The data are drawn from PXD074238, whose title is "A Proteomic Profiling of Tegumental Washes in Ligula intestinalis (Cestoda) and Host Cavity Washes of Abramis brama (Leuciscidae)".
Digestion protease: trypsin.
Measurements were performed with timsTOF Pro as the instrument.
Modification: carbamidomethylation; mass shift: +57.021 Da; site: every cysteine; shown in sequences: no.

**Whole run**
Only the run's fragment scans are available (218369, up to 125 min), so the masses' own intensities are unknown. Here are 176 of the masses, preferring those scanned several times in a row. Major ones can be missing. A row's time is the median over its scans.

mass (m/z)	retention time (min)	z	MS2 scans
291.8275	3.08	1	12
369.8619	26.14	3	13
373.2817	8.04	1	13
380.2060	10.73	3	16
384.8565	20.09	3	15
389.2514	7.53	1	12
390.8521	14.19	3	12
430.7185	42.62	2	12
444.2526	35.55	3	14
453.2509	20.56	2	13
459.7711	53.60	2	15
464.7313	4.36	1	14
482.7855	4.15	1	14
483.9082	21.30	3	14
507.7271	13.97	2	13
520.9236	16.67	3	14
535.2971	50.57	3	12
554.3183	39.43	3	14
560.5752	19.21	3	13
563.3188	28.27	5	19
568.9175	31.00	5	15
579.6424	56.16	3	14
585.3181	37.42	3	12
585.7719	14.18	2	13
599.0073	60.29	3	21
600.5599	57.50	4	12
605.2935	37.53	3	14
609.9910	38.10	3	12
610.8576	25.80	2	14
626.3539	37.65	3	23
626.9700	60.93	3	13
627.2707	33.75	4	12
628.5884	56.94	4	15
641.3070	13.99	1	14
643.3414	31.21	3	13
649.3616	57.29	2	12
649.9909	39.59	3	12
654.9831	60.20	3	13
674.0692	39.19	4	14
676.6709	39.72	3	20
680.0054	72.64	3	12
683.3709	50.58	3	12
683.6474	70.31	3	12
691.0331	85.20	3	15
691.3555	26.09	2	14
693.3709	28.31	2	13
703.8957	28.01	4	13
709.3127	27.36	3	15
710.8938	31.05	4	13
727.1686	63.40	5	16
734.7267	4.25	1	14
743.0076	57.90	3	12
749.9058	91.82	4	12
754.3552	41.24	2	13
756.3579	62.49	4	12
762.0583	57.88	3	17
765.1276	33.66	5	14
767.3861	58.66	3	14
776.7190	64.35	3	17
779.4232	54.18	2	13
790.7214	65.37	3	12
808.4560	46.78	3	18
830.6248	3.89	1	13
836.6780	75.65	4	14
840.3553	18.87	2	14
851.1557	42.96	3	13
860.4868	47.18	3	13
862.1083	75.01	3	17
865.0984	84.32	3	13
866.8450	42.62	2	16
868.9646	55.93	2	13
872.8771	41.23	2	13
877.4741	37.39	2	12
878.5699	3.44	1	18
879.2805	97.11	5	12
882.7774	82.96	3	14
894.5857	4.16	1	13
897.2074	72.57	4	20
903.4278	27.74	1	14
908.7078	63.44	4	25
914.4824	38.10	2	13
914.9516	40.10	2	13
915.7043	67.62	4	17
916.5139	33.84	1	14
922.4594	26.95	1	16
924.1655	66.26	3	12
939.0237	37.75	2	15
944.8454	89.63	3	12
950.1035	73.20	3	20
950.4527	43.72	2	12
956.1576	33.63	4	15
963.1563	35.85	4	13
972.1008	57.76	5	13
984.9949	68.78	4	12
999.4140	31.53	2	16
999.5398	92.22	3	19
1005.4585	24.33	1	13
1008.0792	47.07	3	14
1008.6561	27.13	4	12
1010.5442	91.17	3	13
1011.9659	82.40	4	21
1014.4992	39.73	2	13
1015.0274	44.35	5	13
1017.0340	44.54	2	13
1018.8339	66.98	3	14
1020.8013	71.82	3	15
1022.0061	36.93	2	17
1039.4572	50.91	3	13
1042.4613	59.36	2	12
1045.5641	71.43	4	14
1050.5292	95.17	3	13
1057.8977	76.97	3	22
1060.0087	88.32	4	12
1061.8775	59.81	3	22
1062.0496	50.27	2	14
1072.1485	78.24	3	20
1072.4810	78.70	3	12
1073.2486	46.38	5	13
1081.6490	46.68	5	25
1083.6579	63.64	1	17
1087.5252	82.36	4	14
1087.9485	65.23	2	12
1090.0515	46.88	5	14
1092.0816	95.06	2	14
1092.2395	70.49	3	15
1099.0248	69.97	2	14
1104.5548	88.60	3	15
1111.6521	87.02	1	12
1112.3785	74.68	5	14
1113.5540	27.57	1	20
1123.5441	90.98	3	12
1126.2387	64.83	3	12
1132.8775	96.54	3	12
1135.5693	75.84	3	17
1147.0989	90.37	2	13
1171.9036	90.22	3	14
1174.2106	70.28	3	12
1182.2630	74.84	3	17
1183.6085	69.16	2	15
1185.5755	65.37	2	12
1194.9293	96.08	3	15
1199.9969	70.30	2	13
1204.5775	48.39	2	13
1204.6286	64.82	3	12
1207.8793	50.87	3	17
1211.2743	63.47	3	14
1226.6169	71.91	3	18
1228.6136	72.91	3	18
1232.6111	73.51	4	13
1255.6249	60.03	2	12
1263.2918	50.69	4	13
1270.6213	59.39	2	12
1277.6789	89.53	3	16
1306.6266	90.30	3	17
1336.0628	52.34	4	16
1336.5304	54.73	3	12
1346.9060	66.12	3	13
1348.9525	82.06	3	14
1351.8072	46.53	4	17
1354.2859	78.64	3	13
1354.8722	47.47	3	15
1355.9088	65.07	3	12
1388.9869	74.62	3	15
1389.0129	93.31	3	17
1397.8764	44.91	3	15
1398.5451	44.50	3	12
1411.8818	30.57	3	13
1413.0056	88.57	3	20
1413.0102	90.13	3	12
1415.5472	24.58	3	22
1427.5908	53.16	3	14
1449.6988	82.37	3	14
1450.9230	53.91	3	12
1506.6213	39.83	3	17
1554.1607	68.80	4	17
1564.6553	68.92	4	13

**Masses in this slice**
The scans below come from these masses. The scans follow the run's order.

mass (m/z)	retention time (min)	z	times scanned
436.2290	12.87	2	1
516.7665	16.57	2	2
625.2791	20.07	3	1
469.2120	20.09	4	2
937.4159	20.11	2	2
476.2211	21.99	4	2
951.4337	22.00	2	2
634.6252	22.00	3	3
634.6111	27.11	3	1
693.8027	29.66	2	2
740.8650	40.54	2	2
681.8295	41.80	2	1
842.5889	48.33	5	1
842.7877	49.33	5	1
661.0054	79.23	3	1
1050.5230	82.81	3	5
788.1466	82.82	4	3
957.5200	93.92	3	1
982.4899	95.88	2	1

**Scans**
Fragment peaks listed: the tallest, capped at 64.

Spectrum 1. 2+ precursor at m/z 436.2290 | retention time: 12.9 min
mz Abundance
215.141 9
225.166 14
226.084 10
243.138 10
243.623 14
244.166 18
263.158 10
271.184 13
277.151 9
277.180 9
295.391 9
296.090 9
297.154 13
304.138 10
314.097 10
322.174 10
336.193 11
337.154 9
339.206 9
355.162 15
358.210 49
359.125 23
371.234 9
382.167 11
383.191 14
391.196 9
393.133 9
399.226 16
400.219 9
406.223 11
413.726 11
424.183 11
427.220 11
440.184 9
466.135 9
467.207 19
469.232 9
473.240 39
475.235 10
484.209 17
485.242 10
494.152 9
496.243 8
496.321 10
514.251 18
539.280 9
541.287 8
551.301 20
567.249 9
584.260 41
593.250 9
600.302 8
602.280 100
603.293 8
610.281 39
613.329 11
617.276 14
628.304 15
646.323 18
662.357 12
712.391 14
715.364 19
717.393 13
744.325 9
Plausible peptides:
* [Formyl]-KLEDNPK: 0.80
* K[Formyl]LEDNPK: 0.10
Identified fragments (best match): {"244.166": "y2", "358.210": "y3", "371.234": "a3", "399.226": "b3", "473.240": "y4", "496.243": "b4-H2O", "514.251": "b4", "602.280": "y5", "610.281": "b5-H2O", "715.364": "y6"}

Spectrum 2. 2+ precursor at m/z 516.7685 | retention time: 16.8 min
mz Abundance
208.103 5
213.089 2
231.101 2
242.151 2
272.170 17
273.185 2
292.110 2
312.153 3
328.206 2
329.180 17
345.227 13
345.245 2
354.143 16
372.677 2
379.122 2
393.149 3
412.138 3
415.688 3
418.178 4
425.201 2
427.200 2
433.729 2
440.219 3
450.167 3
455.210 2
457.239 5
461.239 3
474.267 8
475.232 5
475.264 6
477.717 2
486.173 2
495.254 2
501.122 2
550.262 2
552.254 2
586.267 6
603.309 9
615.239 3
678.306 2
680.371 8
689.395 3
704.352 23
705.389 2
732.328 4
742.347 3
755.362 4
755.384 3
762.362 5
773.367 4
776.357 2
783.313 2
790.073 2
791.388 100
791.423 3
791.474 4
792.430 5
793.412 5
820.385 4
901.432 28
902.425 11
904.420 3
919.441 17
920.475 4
Plausible peptides:
* IQSTEEGIR: 0.99
Identified fragments: {"242.151": "b2", "312.153": "b3-NH3", "329.180": "b3", "345.227": "y3", "457.239": "y4-NH3", "474.267": "y4", "603.309": "y5", "704.352": "y6", "773.367": "y7-H2O", "791.388": "y7", "901.432": "y8-H2O", "902.425": "y8-NH3", "919.441": "y8"}

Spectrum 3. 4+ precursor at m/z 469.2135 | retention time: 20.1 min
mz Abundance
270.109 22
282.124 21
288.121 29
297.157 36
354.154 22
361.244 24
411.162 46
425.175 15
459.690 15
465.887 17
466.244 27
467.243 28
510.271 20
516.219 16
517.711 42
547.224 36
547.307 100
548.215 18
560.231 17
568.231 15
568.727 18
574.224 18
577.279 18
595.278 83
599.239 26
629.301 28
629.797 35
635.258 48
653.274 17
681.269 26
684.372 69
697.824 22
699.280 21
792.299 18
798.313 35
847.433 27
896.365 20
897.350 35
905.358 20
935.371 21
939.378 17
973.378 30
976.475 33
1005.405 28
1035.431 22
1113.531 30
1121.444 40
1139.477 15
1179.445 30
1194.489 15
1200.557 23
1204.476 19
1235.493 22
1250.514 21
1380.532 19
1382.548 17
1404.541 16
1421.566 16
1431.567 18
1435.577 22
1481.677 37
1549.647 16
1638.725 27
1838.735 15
Plausible peptides:
* MNFSHGSHEYHGETIK: 0.99
Identified fragments: {"270.109": "int(GET-H2O)", "288.121": "int(GET)", "361.244": "y3", "411.162": "int(GSHE)", "425.175": "int(HGET)", "547.307": "y5", "599.239": "b5-H2O", "629.301": "y11²⁺", "684.372": "y6", "697.824": "y12²⁺", "847.433": "y7", "976.475": "y8", "1113.531": "y9", "1200.557": "y10", "1481.677": "y13"}

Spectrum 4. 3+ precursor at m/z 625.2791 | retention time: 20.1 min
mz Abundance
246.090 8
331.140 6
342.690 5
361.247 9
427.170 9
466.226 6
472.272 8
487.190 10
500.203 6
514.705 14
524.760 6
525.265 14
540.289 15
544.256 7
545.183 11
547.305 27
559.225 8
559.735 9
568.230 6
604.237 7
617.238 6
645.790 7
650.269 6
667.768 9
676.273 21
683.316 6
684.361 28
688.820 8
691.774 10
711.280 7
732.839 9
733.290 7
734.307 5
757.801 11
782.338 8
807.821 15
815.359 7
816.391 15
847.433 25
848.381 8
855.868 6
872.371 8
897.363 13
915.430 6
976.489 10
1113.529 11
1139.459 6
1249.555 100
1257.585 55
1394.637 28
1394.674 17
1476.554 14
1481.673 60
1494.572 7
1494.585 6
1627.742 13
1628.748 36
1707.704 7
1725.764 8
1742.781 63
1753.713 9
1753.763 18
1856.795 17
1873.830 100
The same neutral mass as scan 3, at another charge and at about the same time. Shared peaks include that scan's y3, y5, y6, y7, y8, y9 and y13.
Plausible peptides:
* MNFSHGSHEYHGETIK: 0.99
Identified fragments: {"246.090": "b2", "342.690": "y6²⁺", "361.247": "y3", "472.272": "y4-H2O", "487.190": "int(EYHG)", "547.305": "y5", "617.238": "b5", "684.361": "y6", "688.820": "y12-H2O²⁺", "732.839": "y13-NH3²⁺", "807.821": "b14²⁺", "847.433": "y7", "855.868": "b15-NH3²⁺", "976.489": "y8", "1113.529": "y9", "1257.585": "y11", "1394.637": "y12", "1481.673": "y13", "1628.748": "y14", "1725.764": "y15-NH3", "1742.781": "y15", "1873.830": "prec"}

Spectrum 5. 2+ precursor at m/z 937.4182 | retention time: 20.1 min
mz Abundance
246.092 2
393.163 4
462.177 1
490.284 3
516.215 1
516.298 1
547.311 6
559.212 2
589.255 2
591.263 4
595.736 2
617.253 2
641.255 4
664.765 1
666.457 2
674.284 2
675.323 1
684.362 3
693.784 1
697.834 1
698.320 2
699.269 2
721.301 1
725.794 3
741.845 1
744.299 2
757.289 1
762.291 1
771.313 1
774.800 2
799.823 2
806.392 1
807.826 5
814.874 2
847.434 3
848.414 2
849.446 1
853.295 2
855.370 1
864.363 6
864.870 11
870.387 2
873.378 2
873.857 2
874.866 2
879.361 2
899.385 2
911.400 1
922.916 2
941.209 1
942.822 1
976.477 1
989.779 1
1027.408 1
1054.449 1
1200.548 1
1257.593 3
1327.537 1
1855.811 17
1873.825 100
The same neutral mass as scan 3, at another charge and at about the same time. Recurring here: that scan's y5, y6, y7, y8, y10 and y12²⁺.
Plausible peptides:
* MNFSHGSHEYHGETIK: 0.99
Identified fragments: {"246.092": "b2", "393.163": "b3", "462.177": "b4-H2O", "490.284": "y4", "547.311": "y5", "589.255": "a5", "595.736": "b10²⁺", "617.253": "b5", "674.284": "b6", "684.362": "y6", "697.834": "y12²⁺", "757.289": "b13²⁺", "807.826": "b14²⁺", "814.874": "y14²⁺", "847.434": "y7", "855.370": "b15-H2O²⁺", "864.363": "b15²⁺", "864.870": "b15²⁺ 13C", "976.477": "y8", "1027.408": "b9", "1200.548": "y10", "1257.593": "y11", "1327.537": "b11", "1873.825": "prec"}

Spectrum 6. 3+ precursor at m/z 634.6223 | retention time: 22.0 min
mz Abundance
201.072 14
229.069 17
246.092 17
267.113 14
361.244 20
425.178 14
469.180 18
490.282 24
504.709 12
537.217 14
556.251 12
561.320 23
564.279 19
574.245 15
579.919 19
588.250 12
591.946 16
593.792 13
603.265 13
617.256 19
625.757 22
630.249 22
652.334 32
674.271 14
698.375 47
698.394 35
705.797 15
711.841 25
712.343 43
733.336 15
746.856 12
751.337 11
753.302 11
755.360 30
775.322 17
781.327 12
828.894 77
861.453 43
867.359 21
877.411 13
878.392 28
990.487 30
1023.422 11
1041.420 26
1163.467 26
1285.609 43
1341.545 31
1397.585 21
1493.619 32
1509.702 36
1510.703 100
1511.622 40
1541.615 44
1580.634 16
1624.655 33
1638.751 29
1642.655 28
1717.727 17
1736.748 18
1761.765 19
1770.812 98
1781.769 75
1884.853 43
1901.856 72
Plausible peptides: none found

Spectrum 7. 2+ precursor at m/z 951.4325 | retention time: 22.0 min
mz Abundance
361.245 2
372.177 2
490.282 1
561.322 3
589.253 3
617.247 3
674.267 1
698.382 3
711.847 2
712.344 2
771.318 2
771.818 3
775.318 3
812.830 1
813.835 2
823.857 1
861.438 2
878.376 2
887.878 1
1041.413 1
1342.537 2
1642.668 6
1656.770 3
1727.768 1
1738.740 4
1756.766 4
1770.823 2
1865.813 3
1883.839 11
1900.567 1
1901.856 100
Relative to scan 5, this peptide measures about 28.03 Da heavier. The peaks in common include that scan's b5. Shifted by that mass, divided by the ion's charge: that scan's b13²⁺ to 771.318, b15²⁺ to 878.376, y12²⁺ to 711.847.
Plausible peptides:
* MNFSHGSHE[Methyl]YHGE[Methyl]TIK: 0.70
Identified fragments: {"361.245": "y3", "561.322": "y5", "589.253": "a5", "617.247": "b5", "674.267": "b6", "698.382": "y6", "711.847": "y12²⁺", "712.344": "y12²⁺ 13C", "771.318": "b13²⁺", "771.818": "b13²⁺ 13C", "812.830": "b14-H2O²⁺", "861.438": "y7", "878.376": "b15²⁺", "1041.413": "b9", "1642.668": "b14", "1656.770": "y14", "1738.740": "b15-NH3", "1770.823": "y15", "1901.856": "prec"}

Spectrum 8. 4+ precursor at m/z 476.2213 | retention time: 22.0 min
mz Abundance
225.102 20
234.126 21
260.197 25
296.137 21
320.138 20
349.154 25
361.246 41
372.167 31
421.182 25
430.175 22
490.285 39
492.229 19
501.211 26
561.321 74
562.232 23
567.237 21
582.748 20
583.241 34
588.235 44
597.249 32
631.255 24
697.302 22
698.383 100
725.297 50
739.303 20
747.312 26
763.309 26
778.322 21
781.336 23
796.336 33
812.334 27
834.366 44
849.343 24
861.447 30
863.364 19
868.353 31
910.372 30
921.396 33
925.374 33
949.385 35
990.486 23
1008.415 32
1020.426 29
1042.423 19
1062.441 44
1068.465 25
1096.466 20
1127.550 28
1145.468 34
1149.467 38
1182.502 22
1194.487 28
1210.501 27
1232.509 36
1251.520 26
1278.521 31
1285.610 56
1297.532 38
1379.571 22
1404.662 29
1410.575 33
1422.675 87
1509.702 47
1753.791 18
Plausible peptides: none found

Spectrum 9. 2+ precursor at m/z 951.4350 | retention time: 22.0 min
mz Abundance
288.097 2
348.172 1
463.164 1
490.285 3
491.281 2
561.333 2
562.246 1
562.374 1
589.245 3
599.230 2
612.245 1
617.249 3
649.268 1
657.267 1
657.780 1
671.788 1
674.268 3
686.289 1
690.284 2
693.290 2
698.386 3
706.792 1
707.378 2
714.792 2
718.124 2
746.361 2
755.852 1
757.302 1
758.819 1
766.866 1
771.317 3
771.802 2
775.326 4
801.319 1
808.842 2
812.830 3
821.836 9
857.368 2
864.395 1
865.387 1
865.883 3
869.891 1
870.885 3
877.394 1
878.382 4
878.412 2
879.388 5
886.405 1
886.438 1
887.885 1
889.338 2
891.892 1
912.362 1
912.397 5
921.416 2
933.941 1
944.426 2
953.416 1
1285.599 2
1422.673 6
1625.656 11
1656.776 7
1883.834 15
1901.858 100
Plausible peptides: unknown

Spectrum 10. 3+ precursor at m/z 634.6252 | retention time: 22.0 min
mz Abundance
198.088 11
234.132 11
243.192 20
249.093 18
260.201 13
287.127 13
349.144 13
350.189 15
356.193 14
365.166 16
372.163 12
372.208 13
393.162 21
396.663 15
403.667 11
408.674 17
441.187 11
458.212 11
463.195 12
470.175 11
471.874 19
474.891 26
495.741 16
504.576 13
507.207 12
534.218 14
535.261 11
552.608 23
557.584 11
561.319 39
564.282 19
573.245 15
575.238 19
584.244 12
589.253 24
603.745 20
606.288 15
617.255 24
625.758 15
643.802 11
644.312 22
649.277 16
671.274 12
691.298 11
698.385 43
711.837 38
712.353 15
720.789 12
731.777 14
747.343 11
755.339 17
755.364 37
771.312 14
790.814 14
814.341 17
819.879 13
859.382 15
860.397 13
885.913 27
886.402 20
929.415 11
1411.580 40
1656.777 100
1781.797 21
Against scan 5, this peptide measures about 28.03 Da heavier. Recurring here: scan 5's b3 and b5. Moved by the same mass, divided by the ion's charge: that scan's b13²⁺ to 771.312, y12²⁺ to 711.837.
Plausible peptides:
* MNFSHGSHE[Methyl]YHGE[Methyl]TIK: 0.55
Identified fragments: {"260.201": "y2", "365.166": "a3", "393.162": "b3", "561.319": "y5", "589.253": "a5", "606.288": "y10-NH3²⁺", "617.255": "b5", "671.274": "b11²⁺", "698.385": "y6", "711.837": "y12²⁺", "755.364": "y13²⁺", "771.312": "b13²⁺", "819.879": "y14-H2O²⁺", "885.913": "y15²⁺", "1656.777": "y14"}

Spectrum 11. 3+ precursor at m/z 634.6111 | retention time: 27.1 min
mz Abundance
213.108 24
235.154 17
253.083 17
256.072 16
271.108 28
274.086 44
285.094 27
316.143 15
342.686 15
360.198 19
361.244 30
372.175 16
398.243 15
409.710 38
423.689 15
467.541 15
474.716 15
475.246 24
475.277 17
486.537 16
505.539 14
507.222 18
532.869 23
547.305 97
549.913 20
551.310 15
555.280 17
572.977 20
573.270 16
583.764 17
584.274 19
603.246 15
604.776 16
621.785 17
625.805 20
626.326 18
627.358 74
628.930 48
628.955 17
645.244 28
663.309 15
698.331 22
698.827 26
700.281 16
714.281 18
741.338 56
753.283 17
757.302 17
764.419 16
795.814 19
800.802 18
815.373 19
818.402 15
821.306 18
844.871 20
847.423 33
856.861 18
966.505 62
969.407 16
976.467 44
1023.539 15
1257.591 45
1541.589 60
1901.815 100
Compared with scan 3, the neutral mass is about 27.99 Da heavier. The peaks in common include scan 3's y3, y5, y7 and y8.
Plausible peptides:
* [Formyl]-MNFSHGSHEYHGETIK: 0.85
Identified fragments: {"256.072": "b2-H2O", "274.086": "b2", "342.686": "y6²⁺", "361.244": "y3", "547.305": "y5", "628.930": "prec-NH3³⁺", "645.244": "b5", "741.338": "y13²⁺", "847.423": "y7", "976.467": "y8", "1257.591": "y11", "1541.589": "b13", "1901.815": "prec"}

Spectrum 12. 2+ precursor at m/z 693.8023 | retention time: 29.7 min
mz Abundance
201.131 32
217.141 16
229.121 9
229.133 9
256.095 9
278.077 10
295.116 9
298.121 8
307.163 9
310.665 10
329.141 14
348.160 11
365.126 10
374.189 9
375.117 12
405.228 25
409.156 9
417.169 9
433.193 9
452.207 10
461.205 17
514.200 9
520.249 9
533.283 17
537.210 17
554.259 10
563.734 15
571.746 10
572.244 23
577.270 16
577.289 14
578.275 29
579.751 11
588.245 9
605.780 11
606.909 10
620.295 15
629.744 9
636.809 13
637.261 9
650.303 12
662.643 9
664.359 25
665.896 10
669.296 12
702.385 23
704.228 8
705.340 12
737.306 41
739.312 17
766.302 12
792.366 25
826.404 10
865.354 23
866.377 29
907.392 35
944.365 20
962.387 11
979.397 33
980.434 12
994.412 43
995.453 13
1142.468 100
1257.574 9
Plausible peptides:
* IMYNQCGDVMR: 0.99
Identified fragments: {"217.141": "a2", "405.228": "y3", "409.156": "int(MYN)", "433.193": "y7²⁺", "520.249": "y4", "537.210": "int(MYNQ)", "571.746": "y9²⁺", "577.270": "y5", "637.261": "y10²⁺", "650.303": "b5", "737.306": "y6", "865.354": "y7", "962.387": "y8-NH3", "979.397": "y8", "1142.468": "y9"}

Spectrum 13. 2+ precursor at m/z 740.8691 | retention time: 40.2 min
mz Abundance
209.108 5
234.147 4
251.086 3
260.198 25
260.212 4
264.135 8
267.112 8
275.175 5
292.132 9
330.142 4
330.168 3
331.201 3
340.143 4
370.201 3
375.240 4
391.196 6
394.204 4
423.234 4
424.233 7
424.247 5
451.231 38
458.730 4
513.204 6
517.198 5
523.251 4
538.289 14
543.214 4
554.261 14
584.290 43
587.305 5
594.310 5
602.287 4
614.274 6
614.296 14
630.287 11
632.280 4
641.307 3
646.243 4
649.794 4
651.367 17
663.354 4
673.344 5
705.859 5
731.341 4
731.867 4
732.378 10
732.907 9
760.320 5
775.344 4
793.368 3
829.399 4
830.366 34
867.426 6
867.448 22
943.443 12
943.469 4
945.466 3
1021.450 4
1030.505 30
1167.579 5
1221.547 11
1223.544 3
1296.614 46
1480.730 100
Plausible peptides:
* ALEHYTDLYDIK: 0.99
Identified fragments: {"260.198": "y2", "330.168": "int(TDL)", "423.234": "a4", "451.231": "b4", "538.289": "y4", "584.290": "y9²⁺", "614.296": "b5", "651.367": "y5", "731.867": "prec-H2O²⁺", "830.366": "b7", "867.448": "y7", "1030.505": "y8", "1167.579": "y9", "1221.547": "b10", "1296.614": "y10", "1480.730": "prec"}

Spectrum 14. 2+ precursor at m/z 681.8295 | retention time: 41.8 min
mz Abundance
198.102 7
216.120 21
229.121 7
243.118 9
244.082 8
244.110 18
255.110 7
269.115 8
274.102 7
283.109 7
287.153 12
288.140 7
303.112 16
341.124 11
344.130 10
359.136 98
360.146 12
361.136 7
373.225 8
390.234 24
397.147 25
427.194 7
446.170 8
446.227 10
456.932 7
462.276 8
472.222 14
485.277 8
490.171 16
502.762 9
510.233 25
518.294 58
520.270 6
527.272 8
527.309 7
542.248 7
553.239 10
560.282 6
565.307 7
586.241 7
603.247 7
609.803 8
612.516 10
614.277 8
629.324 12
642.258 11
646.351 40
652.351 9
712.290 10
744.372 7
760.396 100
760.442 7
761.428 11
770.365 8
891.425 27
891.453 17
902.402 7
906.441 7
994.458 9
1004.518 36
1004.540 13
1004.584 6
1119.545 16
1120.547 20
Plausible peptides:
* GWN[Deamidated]LMNQGASGVK: 0.99
Identified fragments: {"229.121": "int(N[Deamidated]L)", "244.110": "b2", "341.124": "b3-H2O", "359.136": "b3", "390.234": "y4", "446.227": "y9²⁺", "472.222": "b4", "502.762": "y10²⁺", "518.294": "y6", "560.282": "y11²⁺", "586.241": "b5-NH3", "629.324": "y7-NH3", "646.351": "y7", "760.396": "y8", "891.425": "y9", "1004.518": "y10", "1119.545": "y11", "1120.547": "y11 13C"}

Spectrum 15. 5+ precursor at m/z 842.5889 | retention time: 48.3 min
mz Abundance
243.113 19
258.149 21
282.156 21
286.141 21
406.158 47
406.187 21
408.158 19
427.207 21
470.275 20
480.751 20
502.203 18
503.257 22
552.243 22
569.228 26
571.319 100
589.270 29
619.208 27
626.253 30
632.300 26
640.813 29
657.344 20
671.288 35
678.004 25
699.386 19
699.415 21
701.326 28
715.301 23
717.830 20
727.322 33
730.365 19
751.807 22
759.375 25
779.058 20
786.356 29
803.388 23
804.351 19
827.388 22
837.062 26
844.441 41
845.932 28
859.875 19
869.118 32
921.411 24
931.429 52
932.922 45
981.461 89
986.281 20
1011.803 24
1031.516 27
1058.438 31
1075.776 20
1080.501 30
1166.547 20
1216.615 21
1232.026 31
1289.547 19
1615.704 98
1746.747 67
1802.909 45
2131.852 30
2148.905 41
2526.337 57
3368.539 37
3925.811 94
Plausible peptides:
* IGDTWTRPHDTGDYMLECVCLGNGKGEWTCKPVAER: 0.90
Identified fragments: {"258.149": "a3", "286.141": "b3", "480.751": "y8²⁺", "571.319": "y5", "632.300": "b11-NH3²⁺", "640.813": "b11²⁺", "699.415": "y6", "717.830": "b13-H2O²⁺", "759.375": "y13²⁺", "921.411": "b16-H2O²⁺", "981.461": "y17²⁺", "1166.547": "y20-H2O²⁺", "1289.547": "b22²⁺", "1615.704": "b14", "1746.747": "b15", "2131.852": "b18-NH3", "2148.905": "b18"}

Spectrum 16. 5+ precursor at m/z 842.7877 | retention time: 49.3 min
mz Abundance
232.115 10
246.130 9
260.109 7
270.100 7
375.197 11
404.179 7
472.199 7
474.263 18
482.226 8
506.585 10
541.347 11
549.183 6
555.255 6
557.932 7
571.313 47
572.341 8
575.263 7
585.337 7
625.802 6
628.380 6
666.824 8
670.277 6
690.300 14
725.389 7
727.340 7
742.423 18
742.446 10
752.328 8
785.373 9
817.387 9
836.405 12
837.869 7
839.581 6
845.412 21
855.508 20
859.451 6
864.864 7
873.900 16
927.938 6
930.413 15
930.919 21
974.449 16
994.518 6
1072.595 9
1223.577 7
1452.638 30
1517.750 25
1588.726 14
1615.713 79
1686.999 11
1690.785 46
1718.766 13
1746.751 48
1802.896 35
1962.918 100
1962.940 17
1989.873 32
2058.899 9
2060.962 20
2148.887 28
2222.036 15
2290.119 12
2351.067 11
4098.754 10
Against scan 15, the neutral mass is about 0.99 Da heavier. Recurring here: that scan's b14, b15, b18 and y5.
Plausible peptides:
* IGDTWTRPHDTGDYMLECVCLGN[Deamidated]GKGEWTCKPVAER: 0.90
Identified fragments: {"375.197": "y3", "474.263": "y4", "506.585": "y13³⁺", "555.255": "b5-H2O", "571.313": "y5", "666.824": "y11²⁺", "836.405": "y15-H2O²⁺", "845.412": "y15²⁺", "859.451": "y7", "864.864": "b15-H2O²⁺", "930.413": "b16²⁺", "930.919": "b16²⁺ 13C", "1223.577": "y21-H2O²⁺", "1452.638": "b13", "1517.750": "y13", "1615.713": "b14", "1718.766": "a15", "1746.751": "b15", "1802.896": "y16", "1962.918": "y17", "2148.887": "b18", "2222.036": "y19", "2351.067": "y20"}

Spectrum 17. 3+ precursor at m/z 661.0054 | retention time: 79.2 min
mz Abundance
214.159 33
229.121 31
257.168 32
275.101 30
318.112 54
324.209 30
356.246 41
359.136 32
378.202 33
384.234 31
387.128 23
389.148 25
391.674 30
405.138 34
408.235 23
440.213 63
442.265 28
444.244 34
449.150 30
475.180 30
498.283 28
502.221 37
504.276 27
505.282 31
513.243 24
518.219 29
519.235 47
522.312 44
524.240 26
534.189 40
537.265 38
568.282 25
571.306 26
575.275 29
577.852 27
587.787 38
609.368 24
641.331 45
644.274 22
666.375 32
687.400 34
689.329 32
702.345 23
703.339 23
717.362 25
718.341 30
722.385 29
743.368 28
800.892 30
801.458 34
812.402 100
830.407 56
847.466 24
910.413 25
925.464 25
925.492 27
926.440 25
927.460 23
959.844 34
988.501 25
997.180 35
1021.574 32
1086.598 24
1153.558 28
Plausible peptides:
* QIVTEMAGLLSAMDFVQK: 0.60
Identified fragments: {"214.159": "a2", "442.265": "b4", "504.276": "y4-NH3", "571.306": "b5", "702.345": "b6", "812.402": "b8-H2O", "830.407": "b8", "925.492": "b9-H2O"}

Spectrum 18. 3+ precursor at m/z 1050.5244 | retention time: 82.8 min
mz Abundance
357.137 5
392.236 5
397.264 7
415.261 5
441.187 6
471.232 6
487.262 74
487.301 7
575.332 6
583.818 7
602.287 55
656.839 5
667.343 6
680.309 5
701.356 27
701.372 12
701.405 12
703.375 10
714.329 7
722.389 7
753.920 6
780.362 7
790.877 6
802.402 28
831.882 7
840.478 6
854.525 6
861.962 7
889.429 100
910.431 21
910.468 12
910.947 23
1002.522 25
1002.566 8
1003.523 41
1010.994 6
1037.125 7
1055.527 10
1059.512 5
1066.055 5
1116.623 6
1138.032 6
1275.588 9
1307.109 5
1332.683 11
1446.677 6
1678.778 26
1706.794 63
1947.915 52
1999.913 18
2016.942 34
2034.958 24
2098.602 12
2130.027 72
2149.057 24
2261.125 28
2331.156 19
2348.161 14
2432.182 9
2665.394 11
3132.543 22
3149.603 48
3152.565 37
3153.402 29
Plausible peptides:
* VTVFQQNQHYAENFIQSIISTVDP[Oxidation]AQR: 0.35
Identified fragments: {"487.262": "y4", "602.287": "y5", "656.839": "y12-H2O²⁺", "701.356": "y6", "703.375": "b6", "714.329": "b12-H2O²⁺", "722.389": "y13²⁺", "780.362": "b13²⁺", "802.402": "y7", "889.429": "y8", "910.431": "b15²⁺", "1002.522": "y9", "1706.794": "b14", "1947.915": "b16", "2016.942": "b17-H2O", "2034.958": "b17", "2130.027": "b18-H2O", "2261.125": "b19", "2331.156": "b20-NH3", "2348.161": "b20", "2432.182": "b21-NH3"}

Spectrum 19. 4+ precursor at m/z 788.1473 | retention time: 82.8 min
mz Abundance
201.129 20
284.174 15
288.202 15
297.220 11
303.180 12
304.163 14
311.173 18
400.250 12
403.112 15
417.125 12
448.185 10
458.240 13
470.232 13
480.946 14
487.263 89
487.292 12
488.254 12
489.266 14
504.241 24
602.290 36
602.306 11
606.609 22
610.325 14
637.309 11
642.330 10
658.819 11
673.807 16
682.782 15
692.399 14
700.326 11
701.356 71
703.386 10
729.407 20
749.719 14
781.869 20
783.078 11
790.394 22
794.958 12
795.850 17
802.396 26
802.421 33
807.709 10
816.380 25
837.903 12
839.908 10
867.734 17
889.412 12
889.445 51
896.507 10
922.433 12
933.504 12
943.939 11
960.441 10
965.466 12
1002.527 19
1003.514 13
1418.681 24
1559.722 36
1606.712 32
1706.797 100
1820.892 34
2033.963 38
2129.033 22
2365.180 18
Plausible peptides:
* VTVFQQNQHYAENFIQSIISTVDP[Oxidation]AQR: 0.40
Identified fragments: {"303.180": "y2", "470.232": "y4-NH3", "487.263": "y4", "602.290": "y5", "658.819": "b11²⁺", "701.356": "y6", "703.386": "b6", "802.396": "y7", "889.445": "y8", "965.466": "b16-H2O²⁺", "1002.527": "y9", "1559.722": "b13", "1706.797": "b14"}

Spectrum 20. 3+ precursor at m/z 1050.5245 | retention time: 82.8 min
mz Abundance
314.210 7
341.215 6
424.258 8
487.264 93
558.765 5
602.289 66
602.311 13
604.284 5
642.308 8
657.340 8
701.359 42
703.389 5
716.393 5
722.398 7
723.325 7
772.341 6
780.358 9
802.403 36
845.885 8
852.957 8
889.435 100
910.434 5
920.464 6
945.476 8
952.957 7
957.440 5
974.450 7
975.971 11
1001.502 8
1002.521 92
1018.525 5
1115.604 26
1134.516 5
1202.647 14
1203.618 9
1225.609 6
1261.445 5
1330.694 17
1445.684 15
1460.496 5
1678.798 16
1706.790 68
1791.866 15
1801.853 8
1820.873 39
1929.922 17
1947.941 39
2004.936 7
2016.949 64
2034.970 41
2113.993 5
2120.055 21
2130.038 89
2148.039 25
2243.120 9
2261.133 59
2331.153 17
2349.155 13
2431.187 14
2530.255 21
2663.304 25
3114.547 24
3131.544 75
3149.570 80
Plausible peptides:
* VTVFQQNQHYAENFIQSIISTVDP[Oxidation]AQR: 0.70
Identified fragments: {"314.210": "int(SII)", "487.264": "y4", "602.289": "y5", "657.340": "y12-NH3²⁺", "701.359": "y6", "703.389": "b6", "722.398": "y13²⁺", "780.358": "b13²⁺", "802.403": "y7", "852.957": "y15²⁺", "889.435": "y8", "910.434": "b15²⁺", "945.476": "b8", "1002.521": "y9", "1115.604": "y10", "1202.647": "y11", "1330.694": "y12", "1445.684": "b12", "1678.798": "a14", "1706.790": "b14", "1801.853": "b15-H2O", "1929.922": "b16-H2O", "1947.941": "b16", "2016.949": "b17-H2O", "2034.970": "b17", "2120.055": "a18", "2130.038": "b18-H2O", "2148.039": "b18", "2243.120": "b19-H2O", "2261.133": "b19", "2331.153": "b20-NH3", "2431.187": "b21-H2O", "2530.255": "b22-H2O", "2663.304": "b23", "3149.570": "prec"}

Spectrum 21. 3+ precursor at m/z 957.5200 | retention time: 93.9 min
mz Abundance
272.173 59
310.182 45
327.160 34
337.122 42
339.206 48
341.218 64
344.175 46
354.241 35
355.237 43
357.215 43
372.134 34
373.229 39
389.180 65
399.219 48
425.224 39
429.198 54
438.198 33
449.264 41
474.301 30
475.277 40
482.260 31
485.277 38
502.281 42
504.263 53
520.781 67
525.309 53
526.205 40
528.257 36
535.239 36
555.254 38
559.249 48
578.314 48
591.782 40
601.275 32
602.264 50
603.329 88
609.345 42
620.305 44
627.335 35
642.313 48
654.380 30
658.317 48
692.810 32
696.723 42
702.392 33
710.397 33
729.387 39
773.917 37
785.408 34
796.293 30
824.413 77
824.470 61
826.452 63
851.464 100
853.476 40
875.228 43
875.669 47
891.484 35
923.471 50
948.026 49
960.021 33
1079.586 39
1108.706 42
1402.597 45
Plausible peptides:
* EVVEAVTVVETPPMIVVGVVGYVMTPR: 0.60
Identified fragments: {"272.173": "y2", "310.182": "b3-H2O", "502.281": "y9-H2O²⁺", "504.263": "y4", "528.257": "b5", "603.329": "y5", "627.335": "b6"}

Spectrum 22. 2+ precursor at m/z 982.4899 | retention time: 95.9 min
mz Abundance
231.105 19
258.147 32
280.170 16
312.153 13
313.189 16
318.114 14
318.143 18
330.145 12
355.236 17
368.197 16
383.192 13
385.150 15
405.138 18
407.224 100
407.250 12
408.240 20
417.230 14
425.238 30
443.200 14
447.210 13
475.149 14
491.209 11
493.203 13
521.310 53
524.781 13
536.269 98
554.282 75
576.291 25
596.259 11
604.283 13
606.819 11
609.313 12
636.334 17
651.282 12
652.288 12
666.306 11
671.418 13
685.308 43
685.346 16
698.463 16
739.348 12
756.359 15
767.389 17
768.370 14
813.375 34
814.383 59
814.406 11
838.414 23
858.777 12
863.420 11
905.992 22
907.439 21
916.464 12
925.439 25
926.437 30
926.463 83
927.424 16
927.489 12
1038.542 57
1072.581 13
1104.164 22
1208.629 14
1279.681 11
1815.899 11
Plausible peptides:
* [Gln->pyro-Glu]-QIVTEMAGLLSAMDFVQK: 0.99
Identified fragments: {"258.147": "y2-NH3", "318.114": "int(AMD)", "355.236": "int(AGLL)", "407.224": "b4-H2O", "425.238": "b4", "521.310": "y4", "536.269": "b5-H2O", "554.282": "b5", "636.334": "y5", "756.359": "b7", "767.389": "y6", "813.375": "b8", "838.414": "y7", "907.439": "y8-H2O", "925.439": "y8", "926.463": "b9", "1038.542": "y9", "1208.629": "y11", "1279.681": "y12"}

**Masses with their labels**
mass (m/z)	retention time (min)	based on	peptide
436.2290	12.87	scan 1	[Formyl]-KLEDNPK (site uncertain)
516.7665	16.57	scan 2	IQSTEEGIR
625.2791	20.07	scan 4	MNFSHGSHEYHGETIK
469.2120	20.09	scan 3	MNFSHGSHEYHGETIK
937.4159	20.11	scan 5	MNFSHGSHEYHGETIK
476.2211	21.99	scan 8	unknown
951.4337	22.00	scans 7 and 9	MNFSHGSHE[Methyl]YHGE[Methyl]TIK (uncertain)
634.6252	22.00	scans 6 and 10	MNFSHGSHE[Methyl]YHGE[Methyl]TIK (uncertain)
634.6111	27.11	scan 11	[Formyl]-MNFSHGSHEYHGETIK
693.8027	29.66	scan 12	IMYNQCGDVMR
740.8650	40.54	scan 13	ALEHYTDLYDIK
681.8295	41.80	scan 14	GWN[Deamidated]LMNQGASGVK
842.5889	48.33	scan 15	IGDTWTRPHDTGDYMLECVCLGNGKGEWTCKPVAER
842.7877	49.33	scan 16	IGDTWTRPHDTGDYMLECVCLGN[Deamidated]GKGEWTCKPVAER
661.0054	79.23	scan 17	QIVTEMAGLLSAMDFVQK (uncertain)
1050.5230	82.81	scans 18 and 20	VTVFQQNQHYAENFIQSIISTVDP[Oxidation]AQR (uncertain)
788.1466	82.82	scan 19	VTVFQQNQHYAENFIQSIISTVDP[Oxidation]AQR (only a guess)
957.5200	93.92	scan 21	EVVEAVTVVETPPMIVVGVVGYVMTPR (uncertain)
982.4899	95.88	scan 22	[Gln->pyro-Glu]-QIVTEMAGLLSAMDFVQK